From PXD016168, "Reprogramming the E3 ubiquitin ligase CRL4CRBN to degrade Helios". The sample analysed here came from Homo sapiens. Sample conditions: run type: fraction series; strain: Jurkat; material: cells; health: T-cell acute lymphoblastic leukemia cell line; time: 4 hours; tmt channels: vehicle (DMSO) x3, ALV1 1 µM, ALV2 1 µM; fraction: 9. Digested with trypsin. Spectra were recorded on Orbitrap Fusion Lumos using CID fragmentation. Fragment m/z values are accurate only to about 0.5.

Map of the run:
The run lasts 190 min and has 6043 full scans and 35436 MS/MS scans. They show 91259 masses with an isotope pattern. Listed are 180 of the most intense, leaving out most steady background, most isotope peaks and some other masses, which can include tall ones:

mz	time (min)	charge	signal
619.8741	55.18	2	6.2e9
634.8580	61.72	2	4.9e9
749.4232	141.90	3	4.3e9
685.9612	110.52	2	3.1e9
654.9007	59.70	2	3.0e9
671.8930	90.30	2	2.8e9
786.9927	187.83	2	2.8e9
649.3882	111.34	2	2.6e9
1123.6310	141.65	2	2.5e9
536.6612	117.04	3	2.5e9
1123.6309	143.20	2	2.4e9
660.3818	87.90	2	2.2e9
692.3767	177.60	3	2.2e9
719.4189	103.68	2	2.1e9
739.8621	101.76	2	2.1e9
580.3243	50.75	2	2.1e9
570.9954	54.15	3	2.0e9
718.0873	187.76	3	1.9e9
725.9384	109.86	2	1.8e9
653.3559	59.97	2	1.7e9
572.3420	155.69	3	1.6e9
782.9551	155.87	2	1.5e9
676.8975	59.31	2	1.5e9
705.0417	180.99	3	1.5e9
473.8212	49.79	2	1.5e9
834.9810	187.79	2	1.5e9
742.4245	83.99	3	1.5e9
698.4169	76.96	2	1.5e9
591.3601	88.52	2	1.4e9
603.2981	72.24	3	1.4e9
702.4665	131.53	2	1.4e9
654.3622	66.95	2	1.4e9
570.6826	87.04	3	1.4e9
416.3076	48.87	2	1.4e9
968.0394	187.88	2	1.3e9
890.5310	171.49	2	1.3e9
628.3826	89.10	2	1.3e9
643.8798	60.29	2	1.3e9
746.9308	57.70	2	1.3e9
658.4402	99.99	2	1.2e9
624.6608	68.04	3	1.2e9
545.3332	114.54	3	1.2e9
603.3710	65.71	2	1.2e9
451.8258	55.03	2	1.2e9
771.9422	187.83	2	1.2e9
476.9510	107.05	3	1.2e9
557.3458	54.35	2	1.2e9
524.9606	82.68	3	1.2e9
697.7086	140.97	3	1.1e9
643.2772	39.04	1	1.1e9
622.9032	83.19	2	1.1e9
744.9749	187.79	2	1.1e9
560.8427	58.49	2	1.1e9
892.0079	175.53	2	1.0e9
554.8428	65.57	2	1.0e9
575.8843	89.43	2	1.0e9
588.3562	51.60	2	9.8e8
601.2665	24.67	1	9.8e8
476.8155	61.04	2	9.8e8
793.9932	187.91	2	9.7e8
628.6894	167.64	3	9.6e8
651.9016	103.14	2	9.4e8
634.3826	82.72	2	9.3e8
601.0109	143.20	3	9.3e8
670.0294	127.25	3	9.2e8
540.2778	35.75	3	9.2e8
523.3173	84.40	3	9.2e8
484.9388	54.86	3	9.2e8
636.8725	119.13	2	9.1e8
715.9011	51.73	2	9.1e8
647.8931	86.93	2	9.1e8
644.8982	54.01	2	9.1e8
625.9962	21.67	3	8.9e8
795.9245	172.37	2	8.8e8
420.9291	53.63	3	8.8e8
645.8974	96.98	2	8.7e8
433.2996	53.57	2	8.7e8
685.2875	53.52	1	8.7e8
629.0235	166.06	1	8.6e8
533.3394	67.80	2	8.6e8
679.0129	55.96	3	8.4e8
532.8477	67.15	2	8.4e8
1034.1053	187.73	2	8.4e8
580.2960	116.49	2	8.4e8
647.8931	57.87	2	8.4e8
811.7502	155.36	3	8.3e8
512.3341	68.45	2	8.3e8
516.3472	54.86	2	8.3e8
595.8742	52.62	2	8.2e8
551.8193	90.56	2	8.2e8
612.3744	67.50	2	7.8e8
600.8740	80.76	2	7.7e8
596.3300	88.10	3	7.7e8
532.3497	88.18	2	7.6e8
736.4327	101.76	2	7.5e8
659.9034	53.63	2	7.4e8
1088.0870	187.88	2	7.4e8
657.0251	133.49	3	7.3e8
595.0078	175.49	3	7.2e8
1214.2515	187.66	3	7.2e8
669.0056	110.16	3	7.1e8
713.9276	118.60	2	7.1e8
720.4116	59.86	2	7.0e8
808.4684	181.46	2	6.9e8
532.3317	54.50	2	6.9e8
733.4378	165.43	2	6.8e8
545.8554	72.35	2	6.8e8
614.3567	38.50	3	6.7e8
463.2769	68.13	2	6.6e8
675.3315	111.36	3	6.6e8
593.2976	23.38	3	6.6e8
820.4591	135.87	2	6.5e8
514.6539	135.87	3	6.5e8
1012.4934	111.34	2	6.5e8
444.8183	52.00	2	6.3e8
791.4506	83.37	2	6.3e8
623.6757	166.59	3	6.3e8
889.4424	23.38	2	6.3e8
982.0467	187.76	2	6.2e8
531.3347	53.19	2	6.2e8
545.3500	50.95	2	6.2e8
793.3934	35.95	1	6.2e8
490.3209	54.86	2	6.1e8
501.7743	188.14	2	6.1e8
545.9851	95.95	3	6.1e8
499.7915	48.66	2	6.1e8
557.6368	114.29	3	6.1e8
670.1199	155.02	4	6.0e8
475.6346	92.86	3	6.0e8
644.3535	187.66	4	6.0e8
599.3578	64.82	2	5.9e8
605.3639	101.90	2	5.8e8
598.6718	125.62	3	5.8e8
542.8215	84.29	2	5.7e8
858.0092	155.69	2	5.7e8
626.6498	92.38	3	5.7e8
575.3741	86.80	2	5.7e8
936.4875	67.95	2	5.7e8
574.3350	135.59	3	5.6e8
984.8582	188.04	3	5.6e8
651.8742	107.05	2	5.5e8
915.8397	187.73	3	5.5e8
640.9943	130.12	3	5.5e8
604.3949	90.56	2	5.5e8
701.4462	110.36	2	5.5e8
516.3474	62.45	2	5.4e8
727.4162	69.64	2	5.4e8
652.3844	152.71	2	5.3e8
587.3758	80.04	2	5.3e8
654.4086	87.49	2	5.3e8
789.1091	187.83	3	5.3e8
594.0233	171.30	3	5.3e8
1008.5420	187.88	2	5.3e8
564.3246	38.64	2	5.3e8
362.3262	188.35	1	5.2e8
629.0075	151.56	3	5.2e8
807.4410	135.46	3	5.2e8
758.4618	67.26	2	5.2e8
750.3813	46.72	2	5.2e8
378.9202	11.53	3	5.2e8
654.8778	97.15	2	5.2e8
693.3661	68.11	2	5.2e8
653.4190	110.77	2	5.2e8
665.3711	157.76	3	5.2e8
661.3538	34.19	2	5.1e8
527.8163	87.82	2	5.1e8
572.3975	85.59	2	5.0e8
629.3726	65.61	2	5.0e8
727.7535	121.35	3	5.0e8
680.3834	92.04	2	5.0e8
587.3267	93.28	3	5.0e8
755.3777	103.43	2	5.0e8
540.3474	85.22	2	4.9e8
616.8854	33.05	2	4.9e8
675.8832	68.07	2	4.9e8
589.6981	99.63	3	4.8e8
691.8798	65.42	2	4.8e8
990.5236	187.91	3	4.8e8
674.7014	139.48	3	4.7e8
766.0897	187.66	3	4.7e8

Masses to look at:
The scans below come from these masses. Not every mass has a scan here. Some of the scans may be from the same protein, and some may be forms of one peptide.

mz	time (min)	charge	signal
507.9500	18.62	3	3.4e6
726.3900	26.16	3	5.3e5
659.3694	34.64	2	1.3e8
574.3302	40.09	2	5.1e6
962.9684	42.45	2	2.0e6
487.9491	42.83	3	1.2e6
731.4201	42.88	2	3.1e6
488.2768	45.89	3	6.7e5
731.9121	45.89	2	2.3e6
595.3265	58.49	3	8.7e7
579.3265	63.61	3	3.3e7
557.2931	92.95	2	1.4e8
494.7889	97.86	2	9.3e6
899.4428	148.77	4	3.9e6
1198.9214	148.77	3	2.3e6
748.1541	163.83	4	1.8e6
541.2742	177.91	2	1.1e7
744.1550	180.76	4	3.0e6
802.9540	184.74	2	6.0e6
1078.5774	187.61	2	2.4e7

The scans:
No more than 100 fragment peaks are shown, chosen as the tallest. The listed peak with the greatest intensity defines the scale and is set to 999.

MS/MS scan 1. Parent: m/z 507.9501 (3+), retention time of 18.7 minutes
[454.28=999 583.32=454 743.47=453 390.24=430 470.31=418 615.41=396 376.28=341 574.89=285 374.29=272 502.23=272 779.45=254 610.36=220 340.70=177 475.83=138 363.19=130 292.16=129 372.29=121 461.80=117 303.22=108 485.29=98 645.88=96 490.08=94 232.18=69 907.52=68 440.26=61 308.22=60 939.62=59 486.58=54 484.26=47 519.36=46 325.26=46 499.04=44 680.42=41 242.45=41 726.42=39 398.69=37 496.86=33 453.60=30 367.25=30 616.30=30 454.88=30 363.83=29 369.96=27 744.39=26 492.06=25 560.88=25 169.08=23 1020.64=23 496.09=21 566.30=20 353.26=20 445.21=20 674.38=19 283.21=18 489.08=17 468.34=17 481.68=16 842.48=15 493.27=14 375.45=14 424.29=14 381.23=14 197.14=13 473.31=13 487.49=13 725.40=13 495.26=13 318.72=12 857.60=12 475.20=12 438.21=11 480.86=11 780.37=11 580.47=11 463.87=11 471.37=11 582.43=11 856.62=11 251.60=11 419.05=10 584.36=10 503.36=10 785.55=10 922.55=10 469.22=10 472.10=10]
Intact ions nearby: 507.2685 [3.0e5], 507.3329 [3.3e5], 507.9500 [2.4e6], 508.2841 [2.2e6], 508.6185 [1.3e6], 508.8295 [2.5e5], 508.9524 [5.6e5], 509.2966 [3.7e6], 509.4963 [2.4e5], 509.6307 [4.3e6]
Peak assignments: 232.18 -> y2, 303.22 -> y3, 374.29 -> y4, 615.41 -> y6, 308.22 -> y6(2+), 743.47 -> y7, 372.29 -> y7(2+), 939.62 -> y9, 470.31 -> y9(2+), 367.25 -> b1, 583.32 -> b3, 292.16 -> b3(2+), 680.42 -> b4, 340.70 -> b4(2+), 779.45 -> b5, 390.24 -> b5(2+), 907.52 -> b6, 454.28 -> b6(2+), 1020.64 -> b7, 574.89 -> b8(2+), 610.36 -> b9(2+), 645.88 -> b10(2+), 484.26 -> y5-H2O, 485.29 -> y5-NH3, 726.42 -> y7-NH3, 440.26 -> a2, 375.45 -> y4+i, 584.36 -> b3+i, 616.30 -> y6+i, 744.39 -> y7+i, 780.37 -> b5+i
Sequences that fit: {"(+229.16)-HTDPVQLQAAGR": "99%"}

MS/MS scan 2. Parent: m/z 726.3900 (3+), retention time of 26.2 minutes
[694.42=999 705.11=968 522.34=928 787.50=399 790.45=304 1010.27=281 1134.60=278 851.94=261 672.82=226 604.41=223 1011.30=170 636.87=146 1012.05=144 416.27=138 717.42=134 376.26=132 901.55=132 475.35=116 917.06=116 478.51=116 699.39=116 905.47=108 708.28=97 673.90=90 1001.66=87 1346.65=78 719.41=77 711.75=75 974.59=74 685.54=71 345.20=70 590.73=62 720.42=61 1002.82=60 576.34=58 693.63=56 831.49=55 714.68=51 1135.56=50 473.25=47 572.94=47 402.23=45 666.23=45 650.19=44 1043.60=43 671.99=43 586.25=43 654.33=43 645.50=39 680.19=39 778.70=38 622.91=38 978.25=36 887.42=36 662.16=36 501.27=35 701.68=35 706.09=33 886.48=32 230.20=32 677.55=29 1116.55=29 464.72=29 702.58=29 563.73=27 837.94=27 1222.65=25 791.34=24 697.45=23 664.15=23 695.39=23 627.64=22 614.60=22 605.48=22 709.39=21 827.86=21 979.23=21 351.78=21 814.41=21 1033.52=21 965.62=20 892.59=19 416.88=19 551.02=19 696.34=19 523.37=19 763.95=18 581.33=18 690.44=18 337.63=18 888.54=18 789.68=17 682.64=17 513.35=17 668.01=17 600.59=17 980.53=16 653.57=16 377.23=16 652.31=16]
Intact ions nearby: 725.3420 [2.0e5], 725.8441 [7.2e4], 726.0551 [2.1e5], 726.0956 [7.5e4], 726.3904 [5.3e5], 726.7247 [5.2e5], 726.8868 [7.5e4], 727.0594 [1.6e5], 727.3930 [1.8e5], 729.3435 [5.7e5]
Peak assignments: 376.26 -> y1, 475.35 -> y2, 604.41 -> y3, 719.41 -> y4, 790.45 -> y5, 905.47 -> y6, 1033.52 -> y7, 1134.60 -> y8, 1346.65 -> y10, 917.06 -> y12(2+), 345.20 -> b1, 831.49 -> b3, 416.27 -> b3(2+), 1043.60 -> b5, 522.34 -> b5(2+), 572.94 -> b6(2+), 636.87 -> b7(2+), 694.42 -> b8(2+), 787.50 -> b10(2+), 851.94 -> b11(2+), 901.55 -> b12(2+), 887.42 -> y6-H2O, 377.23 -> y1+i, 605.48 -> y3+i, 791.34 -> y5+i, 888.54 -> y6-H2O+i, 1135.56 -> y8+i
Sequences that fit: {"(+229.16)-DK(+229.16)EPDTQDADEVK(+229.16)": "99%"}

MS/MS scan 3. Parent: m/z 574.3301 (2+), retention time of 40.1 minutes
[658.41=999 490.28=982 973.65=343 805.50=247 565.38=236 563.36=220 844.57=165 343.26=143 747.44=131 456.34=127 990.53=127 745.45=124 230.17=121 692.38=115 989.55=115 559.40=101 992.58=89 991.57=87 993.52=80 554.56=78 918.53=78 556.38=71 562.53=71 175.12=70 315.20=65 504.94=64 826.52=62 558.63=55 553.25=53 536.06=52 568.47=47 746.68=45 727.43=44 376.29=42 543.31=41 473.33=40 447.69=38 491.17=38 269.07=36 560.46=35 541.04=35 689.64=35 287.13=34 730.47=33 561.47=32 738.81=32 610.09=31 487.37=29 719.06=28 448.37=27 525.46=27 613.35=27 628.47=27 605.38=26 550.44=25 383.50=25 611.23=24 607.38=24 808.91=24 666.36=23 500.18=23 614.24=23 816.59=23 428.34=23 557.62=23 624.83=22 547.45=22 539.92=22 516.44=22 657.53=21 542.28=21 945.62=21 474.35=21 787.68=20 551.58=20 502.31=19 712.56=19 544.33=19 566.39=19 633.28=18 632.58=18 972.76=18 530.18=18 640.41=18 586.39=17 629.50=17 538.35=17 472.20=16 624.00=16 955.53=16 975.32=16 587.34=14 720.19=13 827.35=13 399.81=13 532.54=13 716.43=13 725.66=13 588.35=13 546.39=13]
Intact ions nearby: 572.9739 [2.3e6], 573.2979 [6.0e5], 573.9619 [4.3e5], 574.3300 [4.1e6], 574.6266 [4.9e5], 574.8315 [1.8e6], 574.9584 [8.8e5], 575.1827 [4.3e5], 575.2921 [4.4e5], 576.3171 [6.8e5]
Peak assignments: 175.12 -> y1, 490.28 -> y4, 605.38 -> y5, 692.38 -> y6, 805.50 -> y7, 343.26 -> b1, 456.34 -> b2, 543.31 -> b3, 658.41 -> b4, 745.45 -> b5, 844.57 -> b6, 973.65 -> b7, 287.13 -> y2-NH3, 473.33 -> y4-NH3, 525.46 -> b3-H2O, 727.43 -> b5-H2O, 826.52 -> b6-H2O, 315.20 -> a1, 428.34 -> a2, 565.38 -> p-H2O(2+), 491.17 -> y4+i, 544.33 -> b3+i, 827.35 -> b6-H2O+i
Sequences that fit: {"(+229.16)-LISDSVER": "99%"}

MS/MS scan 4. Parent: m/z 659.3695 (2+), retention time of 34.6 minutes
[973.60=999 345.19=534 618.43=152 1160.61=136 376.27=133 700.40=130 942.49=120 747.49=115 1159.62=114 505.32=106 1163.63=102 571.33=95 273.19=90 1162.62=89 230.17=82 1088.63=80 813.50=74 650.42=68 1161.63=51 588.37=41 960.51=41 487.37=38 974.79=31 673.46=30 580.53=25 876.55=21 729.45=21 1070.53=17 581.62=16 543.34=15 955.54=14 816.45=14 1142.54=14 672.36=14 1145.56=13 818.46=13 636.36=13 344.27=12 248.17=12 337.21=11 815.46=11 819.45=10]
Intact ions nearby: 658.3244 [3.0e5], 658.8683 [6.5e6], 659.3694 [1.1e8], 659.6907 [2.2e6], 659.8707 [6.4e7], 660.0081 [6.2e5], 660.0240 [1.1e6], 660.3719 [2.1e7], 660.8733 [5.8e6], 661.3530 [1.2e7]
Peak assignments: 376.27 -> y1, 505.32 -> y2, 618.43 -> y3, 747.49 -> y4, 876.55 -> y5, 973.60 -> y6, 345.19 -> b1, 571.33 -> b3, 700.40 -> b4, 813.50 -> b5, 942.49 -> b6, 729.45 -> y4-H2O, 955.54 -> y6-H2O, 543.34 -> a3, 650.42 -> p-H2O(2+), 974.79 -> y6+i
Sequences that fit: {"(+229.16)-DPEEIEK(+229.16)": "65%", "(+229.16)-DPEELEK(+229.16)": "35%"}
Mass alone cannot separate the I and L versions.

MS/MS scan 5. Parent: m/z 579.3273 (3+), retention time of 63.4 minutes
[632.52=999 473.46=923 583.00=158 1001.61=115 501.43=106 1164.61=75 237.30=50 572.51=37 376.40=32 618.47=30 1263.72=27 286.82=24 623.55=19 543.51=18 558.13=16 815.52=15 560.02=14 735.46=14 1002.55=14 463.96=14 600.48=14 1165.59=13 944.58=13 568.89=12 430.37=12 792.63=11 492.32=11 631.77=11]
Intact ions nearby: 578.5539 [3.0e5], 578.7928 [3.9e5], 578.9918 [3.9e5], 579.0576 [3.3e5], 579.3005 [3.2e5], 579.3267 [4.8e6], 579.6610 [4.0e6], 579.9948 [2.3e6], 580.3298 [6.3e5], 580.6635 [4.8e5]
Peak assignments: 376.40 -> y1, 473.46 -> y2, 237.30 -> y2(2+), 572.51 -> y3, 286.82 -> y3(2+), 430.37 -> b2, 600.48 -> b4, 815.52 -> b6, 944.58 -> b7, 1001.61 -> b8, 501.43 -> b8(2+), 1164.61 -> b9, 583.00 -> b9(2+), 1263.72 -> b10, 632.52 -> b10(2+), 1002.55 -> b8+i, 1165.59 -> b9+i
Sequences that fit: {"(+229.16)-AELGSQEGYVPK(+229.16)": "99%"}

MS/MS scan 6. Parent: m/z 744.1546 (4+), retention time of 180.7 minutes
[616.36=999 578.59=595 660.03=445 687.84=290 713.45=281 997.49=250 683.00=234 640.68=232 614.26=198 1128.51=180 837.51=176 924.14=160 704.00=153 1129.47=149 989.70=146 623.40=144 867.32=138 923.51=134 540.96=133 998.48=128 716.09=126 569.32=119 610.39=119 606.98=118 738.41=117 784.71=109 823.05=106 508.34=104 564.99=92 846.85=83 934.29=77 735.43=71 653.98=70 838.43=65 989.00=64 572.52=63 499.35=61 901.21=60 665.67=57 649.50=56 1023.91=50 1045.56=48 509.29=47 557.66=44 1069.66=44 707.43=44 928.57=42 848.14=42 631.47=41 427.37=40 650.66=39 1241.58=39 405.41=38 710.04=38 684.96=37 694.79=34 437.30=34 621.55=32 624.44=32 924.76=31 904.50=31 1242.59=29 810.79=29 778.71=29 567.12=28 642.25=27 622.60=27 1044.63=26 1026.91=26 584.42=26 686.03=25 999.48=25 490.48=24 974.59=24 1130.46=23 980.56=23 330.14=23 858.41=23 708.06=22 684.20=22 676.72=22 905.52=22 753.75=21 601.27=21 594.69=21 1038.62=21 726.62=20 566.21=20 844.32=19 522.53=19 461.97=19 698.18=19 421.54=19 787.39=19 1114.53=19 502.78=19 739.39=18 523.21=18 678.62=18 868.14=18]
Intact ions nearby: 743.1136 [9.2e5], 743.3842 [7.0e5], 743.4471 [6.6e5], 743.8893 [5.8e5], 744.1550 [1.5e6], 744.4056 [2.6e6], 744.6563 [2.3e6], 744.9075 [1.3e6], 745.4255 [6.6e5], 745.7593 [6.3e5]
Peak assignments: 437.30 -> y3, 508.34 -> y4, 623.40 -> y5, 738.41 -> y6, 837.51 -> y7, 997.49 -> y8, 1128.51 -> y9, 564.99 -> y9(2+), 1241.58 -> y10, 848.14 -> y14(2+), 640.68 -> b7(2+), 540.96 -> b10(3+), 867.32 -> b11(2+), 578.59 -> b11(3+), 923.51 -> b12(2+), 616.36 -> b12(3+), 660.03 -> b13(3+), 713.45 -> b14(3+), 784.71 -> b16(3+), 823.05 -> b17(3+), 846.85 -> b18(3+), 509.29 -> y4+i, 624.44 -> y5+i, 739.39 -> y6+i, 838.43 -> y7+i, 998.48 -> y8+i, 1129.47 -> y9+i, 1242.59 -> y10+i
Sequences that fit: {"(+229.16)-IIHTDIK(+229.16)PENILMC(+57.02)VDDAYVR": "99%"}

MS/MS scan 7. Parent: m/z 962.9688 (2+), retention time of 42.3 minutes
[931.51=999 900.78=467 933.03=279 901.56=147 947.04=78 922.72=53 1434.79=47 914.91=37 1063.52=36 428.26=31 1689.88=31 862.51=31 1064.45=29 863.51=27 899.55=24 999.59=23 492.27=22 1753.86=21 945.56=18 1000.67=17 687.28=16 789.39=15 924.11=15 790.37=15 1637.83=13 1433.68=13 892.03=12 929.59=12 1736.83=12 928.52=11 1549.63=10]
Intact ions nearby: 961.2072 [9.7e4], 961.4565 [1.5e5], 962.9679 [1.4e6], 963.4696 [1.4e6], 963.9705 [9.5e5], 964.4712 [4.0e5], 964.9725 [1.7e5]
Peak assignments: none
Sequences that fit: unknown

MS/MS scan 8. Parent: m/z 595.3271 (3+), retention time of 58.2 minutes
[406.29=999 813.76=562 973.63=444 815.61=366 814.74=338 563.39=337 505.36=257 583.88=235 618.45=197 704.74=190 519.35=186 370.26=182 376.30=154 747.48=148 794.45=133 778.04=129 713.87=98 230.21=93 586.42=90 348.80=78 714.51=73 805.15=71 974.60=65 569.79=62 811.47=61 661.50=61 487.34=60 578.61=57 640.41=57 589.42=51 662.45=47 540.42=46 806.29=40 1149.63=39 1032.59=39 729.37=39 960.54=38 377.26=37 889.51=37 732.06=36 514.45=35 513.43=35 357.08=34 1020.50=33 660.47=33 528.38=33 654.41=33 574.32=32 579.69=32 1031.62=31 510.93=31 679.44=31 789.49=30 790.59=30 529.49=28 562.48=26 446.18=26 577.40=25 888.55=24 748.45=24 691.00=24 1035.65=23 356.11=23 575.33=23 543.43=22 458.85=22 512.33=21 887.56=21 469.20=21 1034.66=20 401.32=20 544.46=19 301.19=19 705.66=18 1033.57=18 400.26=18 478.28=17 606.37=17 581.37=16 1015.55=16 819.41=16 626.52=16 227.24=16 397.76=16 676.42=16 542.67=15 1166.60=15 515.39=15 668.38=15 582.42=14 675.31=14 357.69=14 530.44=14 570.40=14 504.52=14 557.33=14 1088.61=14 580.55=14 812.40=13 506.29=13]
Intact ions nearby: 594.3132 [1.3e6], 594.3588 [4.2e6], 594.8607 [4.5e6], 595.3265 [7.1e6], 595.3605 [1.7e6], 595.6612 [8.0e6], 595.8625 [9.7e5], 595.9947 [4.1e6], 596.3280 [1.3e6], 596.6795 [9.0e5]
Peak assignments: 376.30 -> y1, 505.36 -> y2, 618.45 -> y3, 747.48 -> y4, 973.63 -> y6, 1088.61 -> y7, 540.42 -> b2, 811.47 -> b4, 406.29 -> b4(2+), 519.35 -> b6(2+), 1166.60 -> b7, 583.88 -> b7(2+), 640.41 -> b8(2+), 679.44 -> b3-NH3, 794.45 -> b4-NH3, 1020.50 -> b6-NH3, 512.33 -> a2, 704.74 -> y9(2+) or b9(2+), 506.29 -> y2+i, 748.45 -> y4+i, 812.40 -> b4+i, 974.60 -> y6+i
Sequences that fit: {"(+229.16)-FYRDPEEIEK(+229.16)": "99%"}

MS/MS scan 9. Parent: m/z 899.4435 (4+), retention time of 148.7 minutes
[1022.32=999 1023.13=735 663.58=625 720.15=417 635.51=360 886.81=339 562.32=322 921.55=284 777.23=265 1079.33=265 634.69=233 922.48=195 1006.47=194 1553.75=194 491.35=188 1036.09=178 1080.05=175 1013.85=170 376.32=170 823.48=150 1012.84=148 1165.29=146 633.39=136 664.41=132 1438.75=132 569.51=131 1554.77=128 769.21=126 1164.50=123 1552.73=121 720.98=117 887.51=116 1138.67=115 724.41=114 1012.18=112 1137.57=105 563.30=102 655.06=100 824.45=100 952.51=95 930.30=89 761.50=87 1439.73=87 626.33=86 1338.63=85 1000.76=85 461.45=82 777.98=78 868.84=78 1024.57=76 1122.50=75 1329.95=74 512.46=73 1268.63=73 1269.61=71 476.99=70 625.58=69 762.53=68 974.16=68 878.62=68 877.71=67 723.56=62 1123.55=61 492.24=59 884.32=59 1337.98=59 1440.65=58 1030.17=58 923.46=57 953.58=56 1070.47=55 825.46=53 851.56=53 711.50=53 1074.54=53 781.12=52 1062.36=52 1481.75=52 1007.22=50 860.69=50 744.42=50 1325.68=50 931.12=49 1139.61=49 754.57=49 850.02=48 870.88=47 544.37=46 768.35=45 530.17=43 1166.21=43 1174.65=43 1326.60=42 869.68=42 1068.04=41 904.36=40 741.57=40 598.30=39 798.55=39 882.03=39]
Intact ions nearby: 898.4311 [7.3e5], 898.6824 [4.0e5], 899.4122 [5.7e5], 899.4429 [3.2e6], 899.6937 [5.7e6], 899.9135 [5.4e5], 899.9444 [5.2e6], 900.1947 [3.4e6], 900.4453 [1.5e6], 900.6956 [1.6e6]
Peak assignments: 376.32 -> y1, 491.35 -> y2, 562.32 -> y3, 633.39 -> y4, 761.50 -> y5, 921.55 -> y6, 461.45 -> y6(2+), 723.56 -> y11(2+), 886.81 -> y14(2+), 930.30 -> y15(2+), 1022.32 -> y17(2+), 1079.33 -> y18(2+), 724.41 -> b4, 823.48 -> b5, 952.51 -> b6, 1137.57 -> b8, 569.51 -> b8(2+), 1268.63 -> b9, 1325.68 -> b10, 663.58 -> b10(2+), 1438.75 -> b11, 720.15 -> b11(2+), 1481.75 -> b25(2+), 744.42 -> y5-NH3, 1164.50 -> y20(2+) or b20-H2O(2+), 1552.73 -> b12 or b27(2+), 492.24 -> y2+i, 563.30 -> y3+i, 824.45 -> b5+i, 922.48 -> y6+i, 953.58 -> b6+i, 1269.61 -> b9+i, 1326.60 -> b10+i, 1439.73 -> b11+i
Sequences that fit: {"(+229.16)-TETYVEANMGLNPSSPNDPVTNIC(+57.02)QAADK(+229.16)": "99%"}

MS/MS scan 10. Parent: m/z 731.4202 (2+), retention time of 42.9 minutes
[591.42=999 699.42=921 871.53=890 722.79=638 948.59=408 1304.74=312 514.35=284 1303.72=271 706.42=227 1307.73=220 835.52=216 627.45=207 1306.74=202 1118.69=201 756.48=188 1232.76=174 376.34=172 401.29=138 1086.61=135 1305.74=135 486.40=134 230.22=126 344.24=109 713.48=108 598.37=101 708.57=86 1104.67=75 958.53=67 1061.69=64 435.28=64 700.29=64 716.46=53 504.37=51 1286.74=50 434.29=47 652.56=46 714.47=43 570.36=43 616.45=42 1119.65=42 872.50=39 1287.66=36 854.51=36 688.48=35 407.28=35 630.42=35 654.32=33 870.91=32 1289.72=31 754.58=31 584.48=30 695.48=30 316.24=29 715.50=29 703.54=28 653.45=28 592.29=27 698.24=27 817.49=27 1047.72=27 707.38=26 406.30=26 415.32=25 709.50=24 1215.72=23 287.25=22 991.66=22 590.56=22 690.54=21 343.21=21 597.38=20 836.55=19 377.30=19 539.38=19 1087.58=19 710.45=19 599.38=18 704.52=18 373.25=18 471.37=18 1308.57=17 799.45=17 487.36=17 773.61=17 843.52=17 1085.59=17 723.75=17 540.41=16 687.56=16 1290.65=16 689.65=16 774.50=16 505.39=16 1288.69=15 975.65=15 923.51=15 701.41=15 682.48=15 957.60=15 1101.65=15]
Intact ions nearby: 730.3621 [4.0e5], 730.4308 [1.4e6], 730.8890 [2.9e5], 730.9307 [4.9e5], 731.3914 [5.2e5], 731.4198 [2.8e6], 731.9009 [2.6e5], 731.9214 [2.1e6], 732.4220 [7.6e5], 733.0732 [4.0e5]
Peak assignments: 376.34 -> y1, 504.37 -> y2, 591.42 -> y3, 706.42 -> y4, 835.52 -> y5, 948.59 -> y6, 1061.69 -> y7, 1118.69 -> y8, 344.24 -> b1, 401.29 -> b2, 514.35 -> b3, 627.45 -> b4, 756.48 -> b5, 871.53 -> b6, 958.53 -> b7, 1086.61 -> b8, 688.48 -> y4-H2O, 817.49 -> y5-H2O, 854.51 -> b6-NH3, 316.24 -> a1, 486.40 -> a3 or y2-H2O, 722.79 -> p-H2O(2+), 377.30 -> y1+i, 505.39 -> y2+i, 592.29 -> y3+i, 689.65 -> y4-H2O+i, 707.38 -> y4+i, 836.55 -> y5+i, 872.50 -> b6+i, 1087.58 -> b8+i, 1119.65 -> y8+i
Sequences that fit: {"(+229.16)-NGILEDSQK(+229.16)": "99%"}

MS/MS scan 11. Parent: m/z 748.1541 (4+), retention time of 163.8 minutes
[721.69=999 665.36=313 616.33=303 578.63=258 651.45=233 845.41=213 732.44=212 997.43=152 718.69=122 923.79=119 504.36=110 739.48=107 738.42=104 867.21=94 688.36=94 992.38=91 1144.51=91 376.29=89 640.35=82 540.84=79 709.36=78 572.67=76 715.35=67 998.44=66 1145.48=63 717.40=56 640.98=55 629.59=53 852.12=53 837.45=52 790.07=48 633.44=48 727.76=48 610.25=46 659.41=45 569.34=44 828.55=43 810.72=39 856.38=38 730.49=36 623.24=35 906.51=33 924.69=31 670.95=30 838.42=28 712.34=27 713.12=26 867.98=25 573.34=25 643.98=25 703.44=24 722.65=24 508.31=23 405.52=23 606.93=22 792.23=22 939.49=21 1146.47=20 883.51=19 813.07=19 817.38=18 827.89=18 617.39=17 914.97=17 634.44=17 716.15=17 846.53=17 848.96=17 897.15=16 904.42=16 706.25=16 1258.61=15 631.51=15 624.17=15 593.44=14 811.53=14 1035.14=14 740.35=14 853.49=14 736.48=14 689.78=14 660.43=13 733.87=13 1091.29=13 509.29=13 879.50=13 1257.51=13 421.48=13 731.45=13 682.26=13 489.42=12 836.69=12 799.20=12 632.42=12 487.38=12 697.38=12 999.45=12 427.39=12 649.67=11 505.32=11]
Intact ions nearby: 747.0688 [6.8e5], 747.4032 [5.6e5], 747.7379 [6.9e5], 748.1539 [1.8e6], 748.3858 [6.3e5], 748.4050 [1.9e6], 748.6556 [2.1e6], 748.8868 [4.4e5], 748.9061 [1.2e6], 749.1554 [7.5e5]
Against scan 6, this peptide measures about 16.00 Da heavier. Shared peaks include scan 6's b11(3+), b12(2+), b12(3+), y4, y5, y6, y7 and y8. Moved by the same mass, divided by the ion's charge: scan 6's b13(3+) to 665.36, b14(3+) to 718.69, y9 to 1144.51.
Peak assignments: 508.31 -> y4, 623.24 -> y5, 738.42 -> y6, 837.45 -> y7, 997.43 -> y8, 1144.51 -> y9, 629.59 -> y10(2+), 845.41 -> y19(3+), 640.35 -> b7(2+), 810.72 -> b10(2+), 867.21 -> b11(2+), 578.63 -> b11(3+), 923.79 -> b12(2+), 616.33 -> b12(3+), 665.36 -> b13(3+), 718.69 -> b14(3+), 624.17 -> y5+i, 838.42 -> y7+i, 998.44 -> y8+i, 1145.48 -> y9+i
Sequences that fit: {"(+229.16)-IIHTDIK(+229.16)PENILM(+15.99)C(+57.02)VDDAYVR": "99%"}

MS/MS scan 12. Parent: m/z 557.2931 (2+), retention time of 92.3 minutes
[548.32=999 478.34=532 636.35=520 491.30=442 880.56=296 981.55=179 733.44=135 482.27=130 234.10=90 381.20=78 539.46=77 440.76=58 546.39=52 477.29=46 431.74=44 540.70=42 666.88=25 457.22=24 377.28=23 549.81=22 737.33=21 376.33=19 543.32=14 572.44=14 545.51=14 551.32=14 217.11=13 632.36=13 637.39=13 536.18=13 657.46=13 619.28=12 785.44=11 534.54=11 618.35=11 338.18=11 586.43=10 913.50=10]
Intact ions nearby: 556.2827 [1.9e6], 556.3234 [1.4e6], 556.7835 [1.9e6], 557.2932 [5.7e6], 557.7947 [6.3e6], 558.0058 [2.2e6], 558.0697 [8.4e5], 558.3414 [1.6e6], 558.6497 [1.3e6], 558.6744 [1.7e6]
Peak assignments: 234.10 -> y2, 381.20 -> y3, 482.27 -> y4, 539.46 -> y5, 636.35 -> y6, 737.33 -> y7, 377.28 -> b1, 478.34 -> b2, 632.36 -> b4, 733.44 -> b5, 880.56 -> b6, 981.55 -> b7, 548.32 -> p-H2O(2+), 637.39 -> y6+i
Sequences that fit: {"(+229.16)-FTPGTFTN": "99%"}

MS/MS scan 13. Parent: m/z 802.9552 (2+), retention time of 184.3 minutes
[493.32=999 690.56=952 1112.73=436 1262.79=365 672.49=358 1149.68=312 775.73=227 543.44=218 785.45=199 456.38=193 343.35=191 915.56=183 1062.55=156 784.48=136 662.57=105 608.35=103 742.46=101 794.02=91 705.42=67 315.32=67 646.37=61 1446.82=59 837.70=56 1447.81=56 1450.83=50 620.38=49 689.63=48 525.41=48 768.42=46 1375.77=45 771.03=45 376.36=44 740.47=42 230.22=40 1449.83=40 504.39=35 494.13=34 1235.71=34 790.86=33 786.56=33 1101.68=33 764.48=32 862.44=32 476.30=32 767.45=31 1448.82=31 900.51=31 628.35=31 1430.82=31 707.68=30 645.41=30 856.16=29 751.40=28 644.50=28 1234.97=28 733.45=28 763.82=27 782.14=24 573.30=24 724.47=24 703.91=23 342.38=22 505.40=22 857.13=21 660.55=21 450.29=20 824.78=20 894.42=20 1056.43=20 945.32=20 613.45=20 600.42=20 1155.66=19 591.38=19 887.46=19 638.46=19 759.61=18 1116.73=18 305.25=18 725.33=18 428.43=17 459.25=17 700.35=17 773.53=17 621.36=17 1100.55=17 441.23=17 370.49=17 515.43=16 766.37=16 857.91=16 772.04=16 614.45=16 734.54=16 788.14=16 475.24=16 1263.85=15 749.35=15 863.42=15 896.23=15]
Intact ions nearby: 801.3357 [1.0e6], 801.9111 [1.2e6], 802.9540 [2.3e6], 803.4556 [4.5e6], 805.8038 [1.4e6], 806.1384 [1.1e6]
Peak assignments: 493.32 -> y4, 608.35 -> y5, 705.42 -> y6, 915.56 -> y8, 1062.55 -> y9, 1149.68 -> y10, 1262.79 -> y11, 343.35 -> b1, 456.38 -> b2, 543.44 -> b3, 690.56 -> b4, 900.51 -> b6, 1112.73 -> b8, 1430.82 -> b11, 476.30 -> y4-NH3, 784.48 -> y7-H2O, 525.41 -> b3-H2O, 672.49 -> b4-H2O, 315.32 -> a1, 662.57 -> a4, 775.73 -> a5, 785.45 -> y7-NH3 or b5-H2O, 794.02 -> p-H2O(2+), 494.13 -> y4+i, 1263.85 -> y11+i
Sequences that fit: {"(+229.16)-ILSFIPPDGNFR": "99%"}

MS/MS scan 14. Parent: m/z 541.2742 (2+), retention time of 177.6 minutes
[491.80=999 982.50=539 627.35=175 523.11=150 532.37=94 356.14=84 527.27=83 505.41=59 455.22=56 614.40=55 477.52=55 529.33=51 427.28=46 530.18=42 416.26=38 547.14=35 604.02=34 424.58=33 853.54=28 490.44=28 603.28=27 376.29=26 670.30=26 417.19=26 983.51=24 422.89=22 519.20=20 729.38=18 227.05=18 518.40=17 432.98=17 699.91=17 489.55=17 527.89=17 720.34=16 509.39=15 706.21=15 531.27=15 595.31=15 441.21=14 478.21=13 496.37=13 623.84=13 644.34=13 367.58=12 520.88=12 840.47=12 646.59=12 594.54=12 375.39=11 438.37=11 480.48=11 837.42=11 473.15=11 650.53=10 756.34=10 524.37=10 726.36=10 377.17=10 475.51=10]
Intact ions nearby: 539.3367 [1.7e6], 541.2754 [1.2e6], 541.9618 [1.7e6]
Peak assignments: 505.41 -> y2, 490.44 -> b4, 532.37 -> p-H2O(2+)
Sequences that fit: {"(+42.01)-M(+15.99)SVNSEK(+229.16)": "35%", "anything else": "65%"}

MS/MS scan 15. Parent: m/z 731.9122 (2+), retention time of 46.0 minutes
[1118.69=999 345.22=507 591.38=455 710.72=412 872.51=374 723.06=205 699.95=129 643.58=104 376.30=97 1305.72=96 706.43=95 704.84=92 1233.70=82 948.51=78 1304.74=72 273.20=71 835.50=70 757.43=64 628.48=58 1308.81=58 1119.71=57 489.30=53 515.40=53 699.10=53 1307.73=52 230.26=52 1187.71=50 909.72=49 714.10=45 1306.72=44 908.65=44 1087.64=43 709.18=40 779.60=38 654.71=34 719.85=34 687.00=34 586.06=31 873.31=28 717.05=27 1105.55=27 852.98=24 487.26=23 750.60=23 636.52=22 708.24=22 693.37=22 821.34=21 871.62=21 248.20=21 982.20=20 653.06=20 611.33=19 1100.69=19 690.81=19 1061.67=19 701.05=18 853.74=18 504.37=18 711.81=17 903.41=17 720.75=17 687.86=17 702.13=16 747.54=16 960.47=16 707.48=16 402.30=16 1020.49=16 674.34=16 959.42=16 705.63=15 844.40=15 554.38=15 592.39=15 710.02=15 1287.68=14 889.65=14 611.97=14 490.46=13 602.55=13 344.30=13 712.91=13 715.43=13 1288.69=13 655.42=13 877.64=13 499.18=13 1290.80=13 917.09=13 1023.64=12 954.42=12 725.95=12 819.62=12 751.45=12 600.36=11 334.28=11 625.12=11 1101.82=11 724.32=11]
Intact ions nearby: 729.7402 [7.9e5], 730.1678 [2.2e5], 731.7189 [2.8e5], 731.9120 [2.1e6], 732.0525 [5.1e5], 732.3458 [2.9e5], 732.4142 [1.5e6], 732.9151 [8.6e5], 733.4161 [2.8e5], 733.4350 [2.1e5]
Against scan 10, this peptide measures about 0.98 Da heavier. Recurring here: scan 10's y1, y3, y4, y5, y6 and y8.
Peak assignments: 376.30 -> y1, 591.38 -> y3, 706.43 -> y4, 835.50 -> y5, 948.51 -> y6, 1118.69 -> y8, 345.22 -> b1, 515.40 -> b3, 628.48 -> b4, 757.43 -> b5, 872.51 -> b6, 1087.64 -> b8, 723.06 -> p-H2O(2+), 592.39 -> y3+i, 707.48 -> y4+i, 1119.71 -> y8+i
Sequences that fit: {"(+229.16)-N(+0.98)GILEDSQK(+229.16)": "98%"}

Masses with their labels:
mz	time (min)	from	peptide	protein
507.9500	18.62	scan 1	(+229.16)-HTDPVQLQAAGR	GRAP2
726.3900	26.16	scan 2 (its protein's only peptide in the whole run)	(+229.16)-DK(+229.16)EPDTQDADEVK(+229.16)	KIF5A (rests on one peptide)
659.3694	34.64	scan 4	(+229.16)-DPEEIEK(+229.16) (I or L uncertain)	RPSA2 (or a close relative)
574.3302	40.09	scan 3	(+229.16)-LISDSVER	ZC3H13
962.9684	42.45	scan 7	no label	-
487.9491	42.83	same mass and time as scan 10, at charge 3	(+229.16)-NGILEDSQK(+229.16)	ZC3H13
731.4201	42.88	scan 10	(+229.16)-NGILEDSQK(+229.16)	ZC3H13
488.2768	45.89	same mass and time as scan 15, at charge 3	(+229.16)-N(+0.98)GILEDSQK(+229.16)	ZC3H13
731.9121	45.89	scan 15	(+229.16)-N(+0.98)GILEDSQK(+229.16)	ZC3H13
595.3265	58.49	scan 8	(+229.16)-FYRDPEEIEK(+229.16)	RPSA2 (or a close relative)
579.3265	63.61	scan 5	(+229.16)-AELGSQEGYVPK(+229.16)	GRAP2
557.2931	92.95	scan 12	(+229.16)-FTPGTFTN	RPSA2 (or a close relative)
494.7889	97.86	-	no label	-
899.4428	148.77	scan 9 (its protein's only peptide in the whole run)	(+229.16)-TETYVEANMGLNPSSPNDPVTNIC(+57.02)QAADK(+229.16)	RXRA (rests on one peptide)
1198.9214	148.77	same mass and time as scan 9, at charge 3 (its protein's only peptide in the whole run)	(+229.16)-TETYVEANMGLNPSSPNDPVTNIC(+57.02)QAADK(+229.16)	RXRA (rests on one peptide)
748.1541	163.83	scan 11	(+229.16)-IIHTDIK(+229.16)PENILM(+15.99)C(+57.02)VDDAYVR	SRPK2
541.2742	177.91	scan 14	(+42.01)-M(+15.99)SVNSEK(+229.16) (only a guess)	SRPK2, if the peptide is right
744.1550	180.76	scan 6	(+229.16)-IIHTDIK(+229.16)PENILMC(+57.02)VDDAYVR	SRPK2
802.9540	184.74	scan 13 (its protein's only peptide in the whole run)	(+229.16)-ILSFIPPDGNFR	AP3M2 (rests on one peptide)
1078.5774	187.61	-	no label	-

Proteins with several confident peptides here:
- Scans 1 and 5: 2 peptides of GRB2-related adapter protein 2 (GRAP2, O75791). These scans cover residues 37-48 and 261-272 of its 330 residues.
- Scans 3, 10 and 15: 2 peptides of Zinc finger CCCH domain-containing protein 13 (ZC3H13, Q5T200). These scans cover residues 1050-1058 and 1362-1369 of its 1668 residues.
- Scans 4, 8 and 12: 3 peptides of Small ribosomal subunit protein uS2B (RPSA2, A0A8I5KQE6). These scans cover residues 103-110 and 203-212 of its 295 residues. Each could also come from a close relative.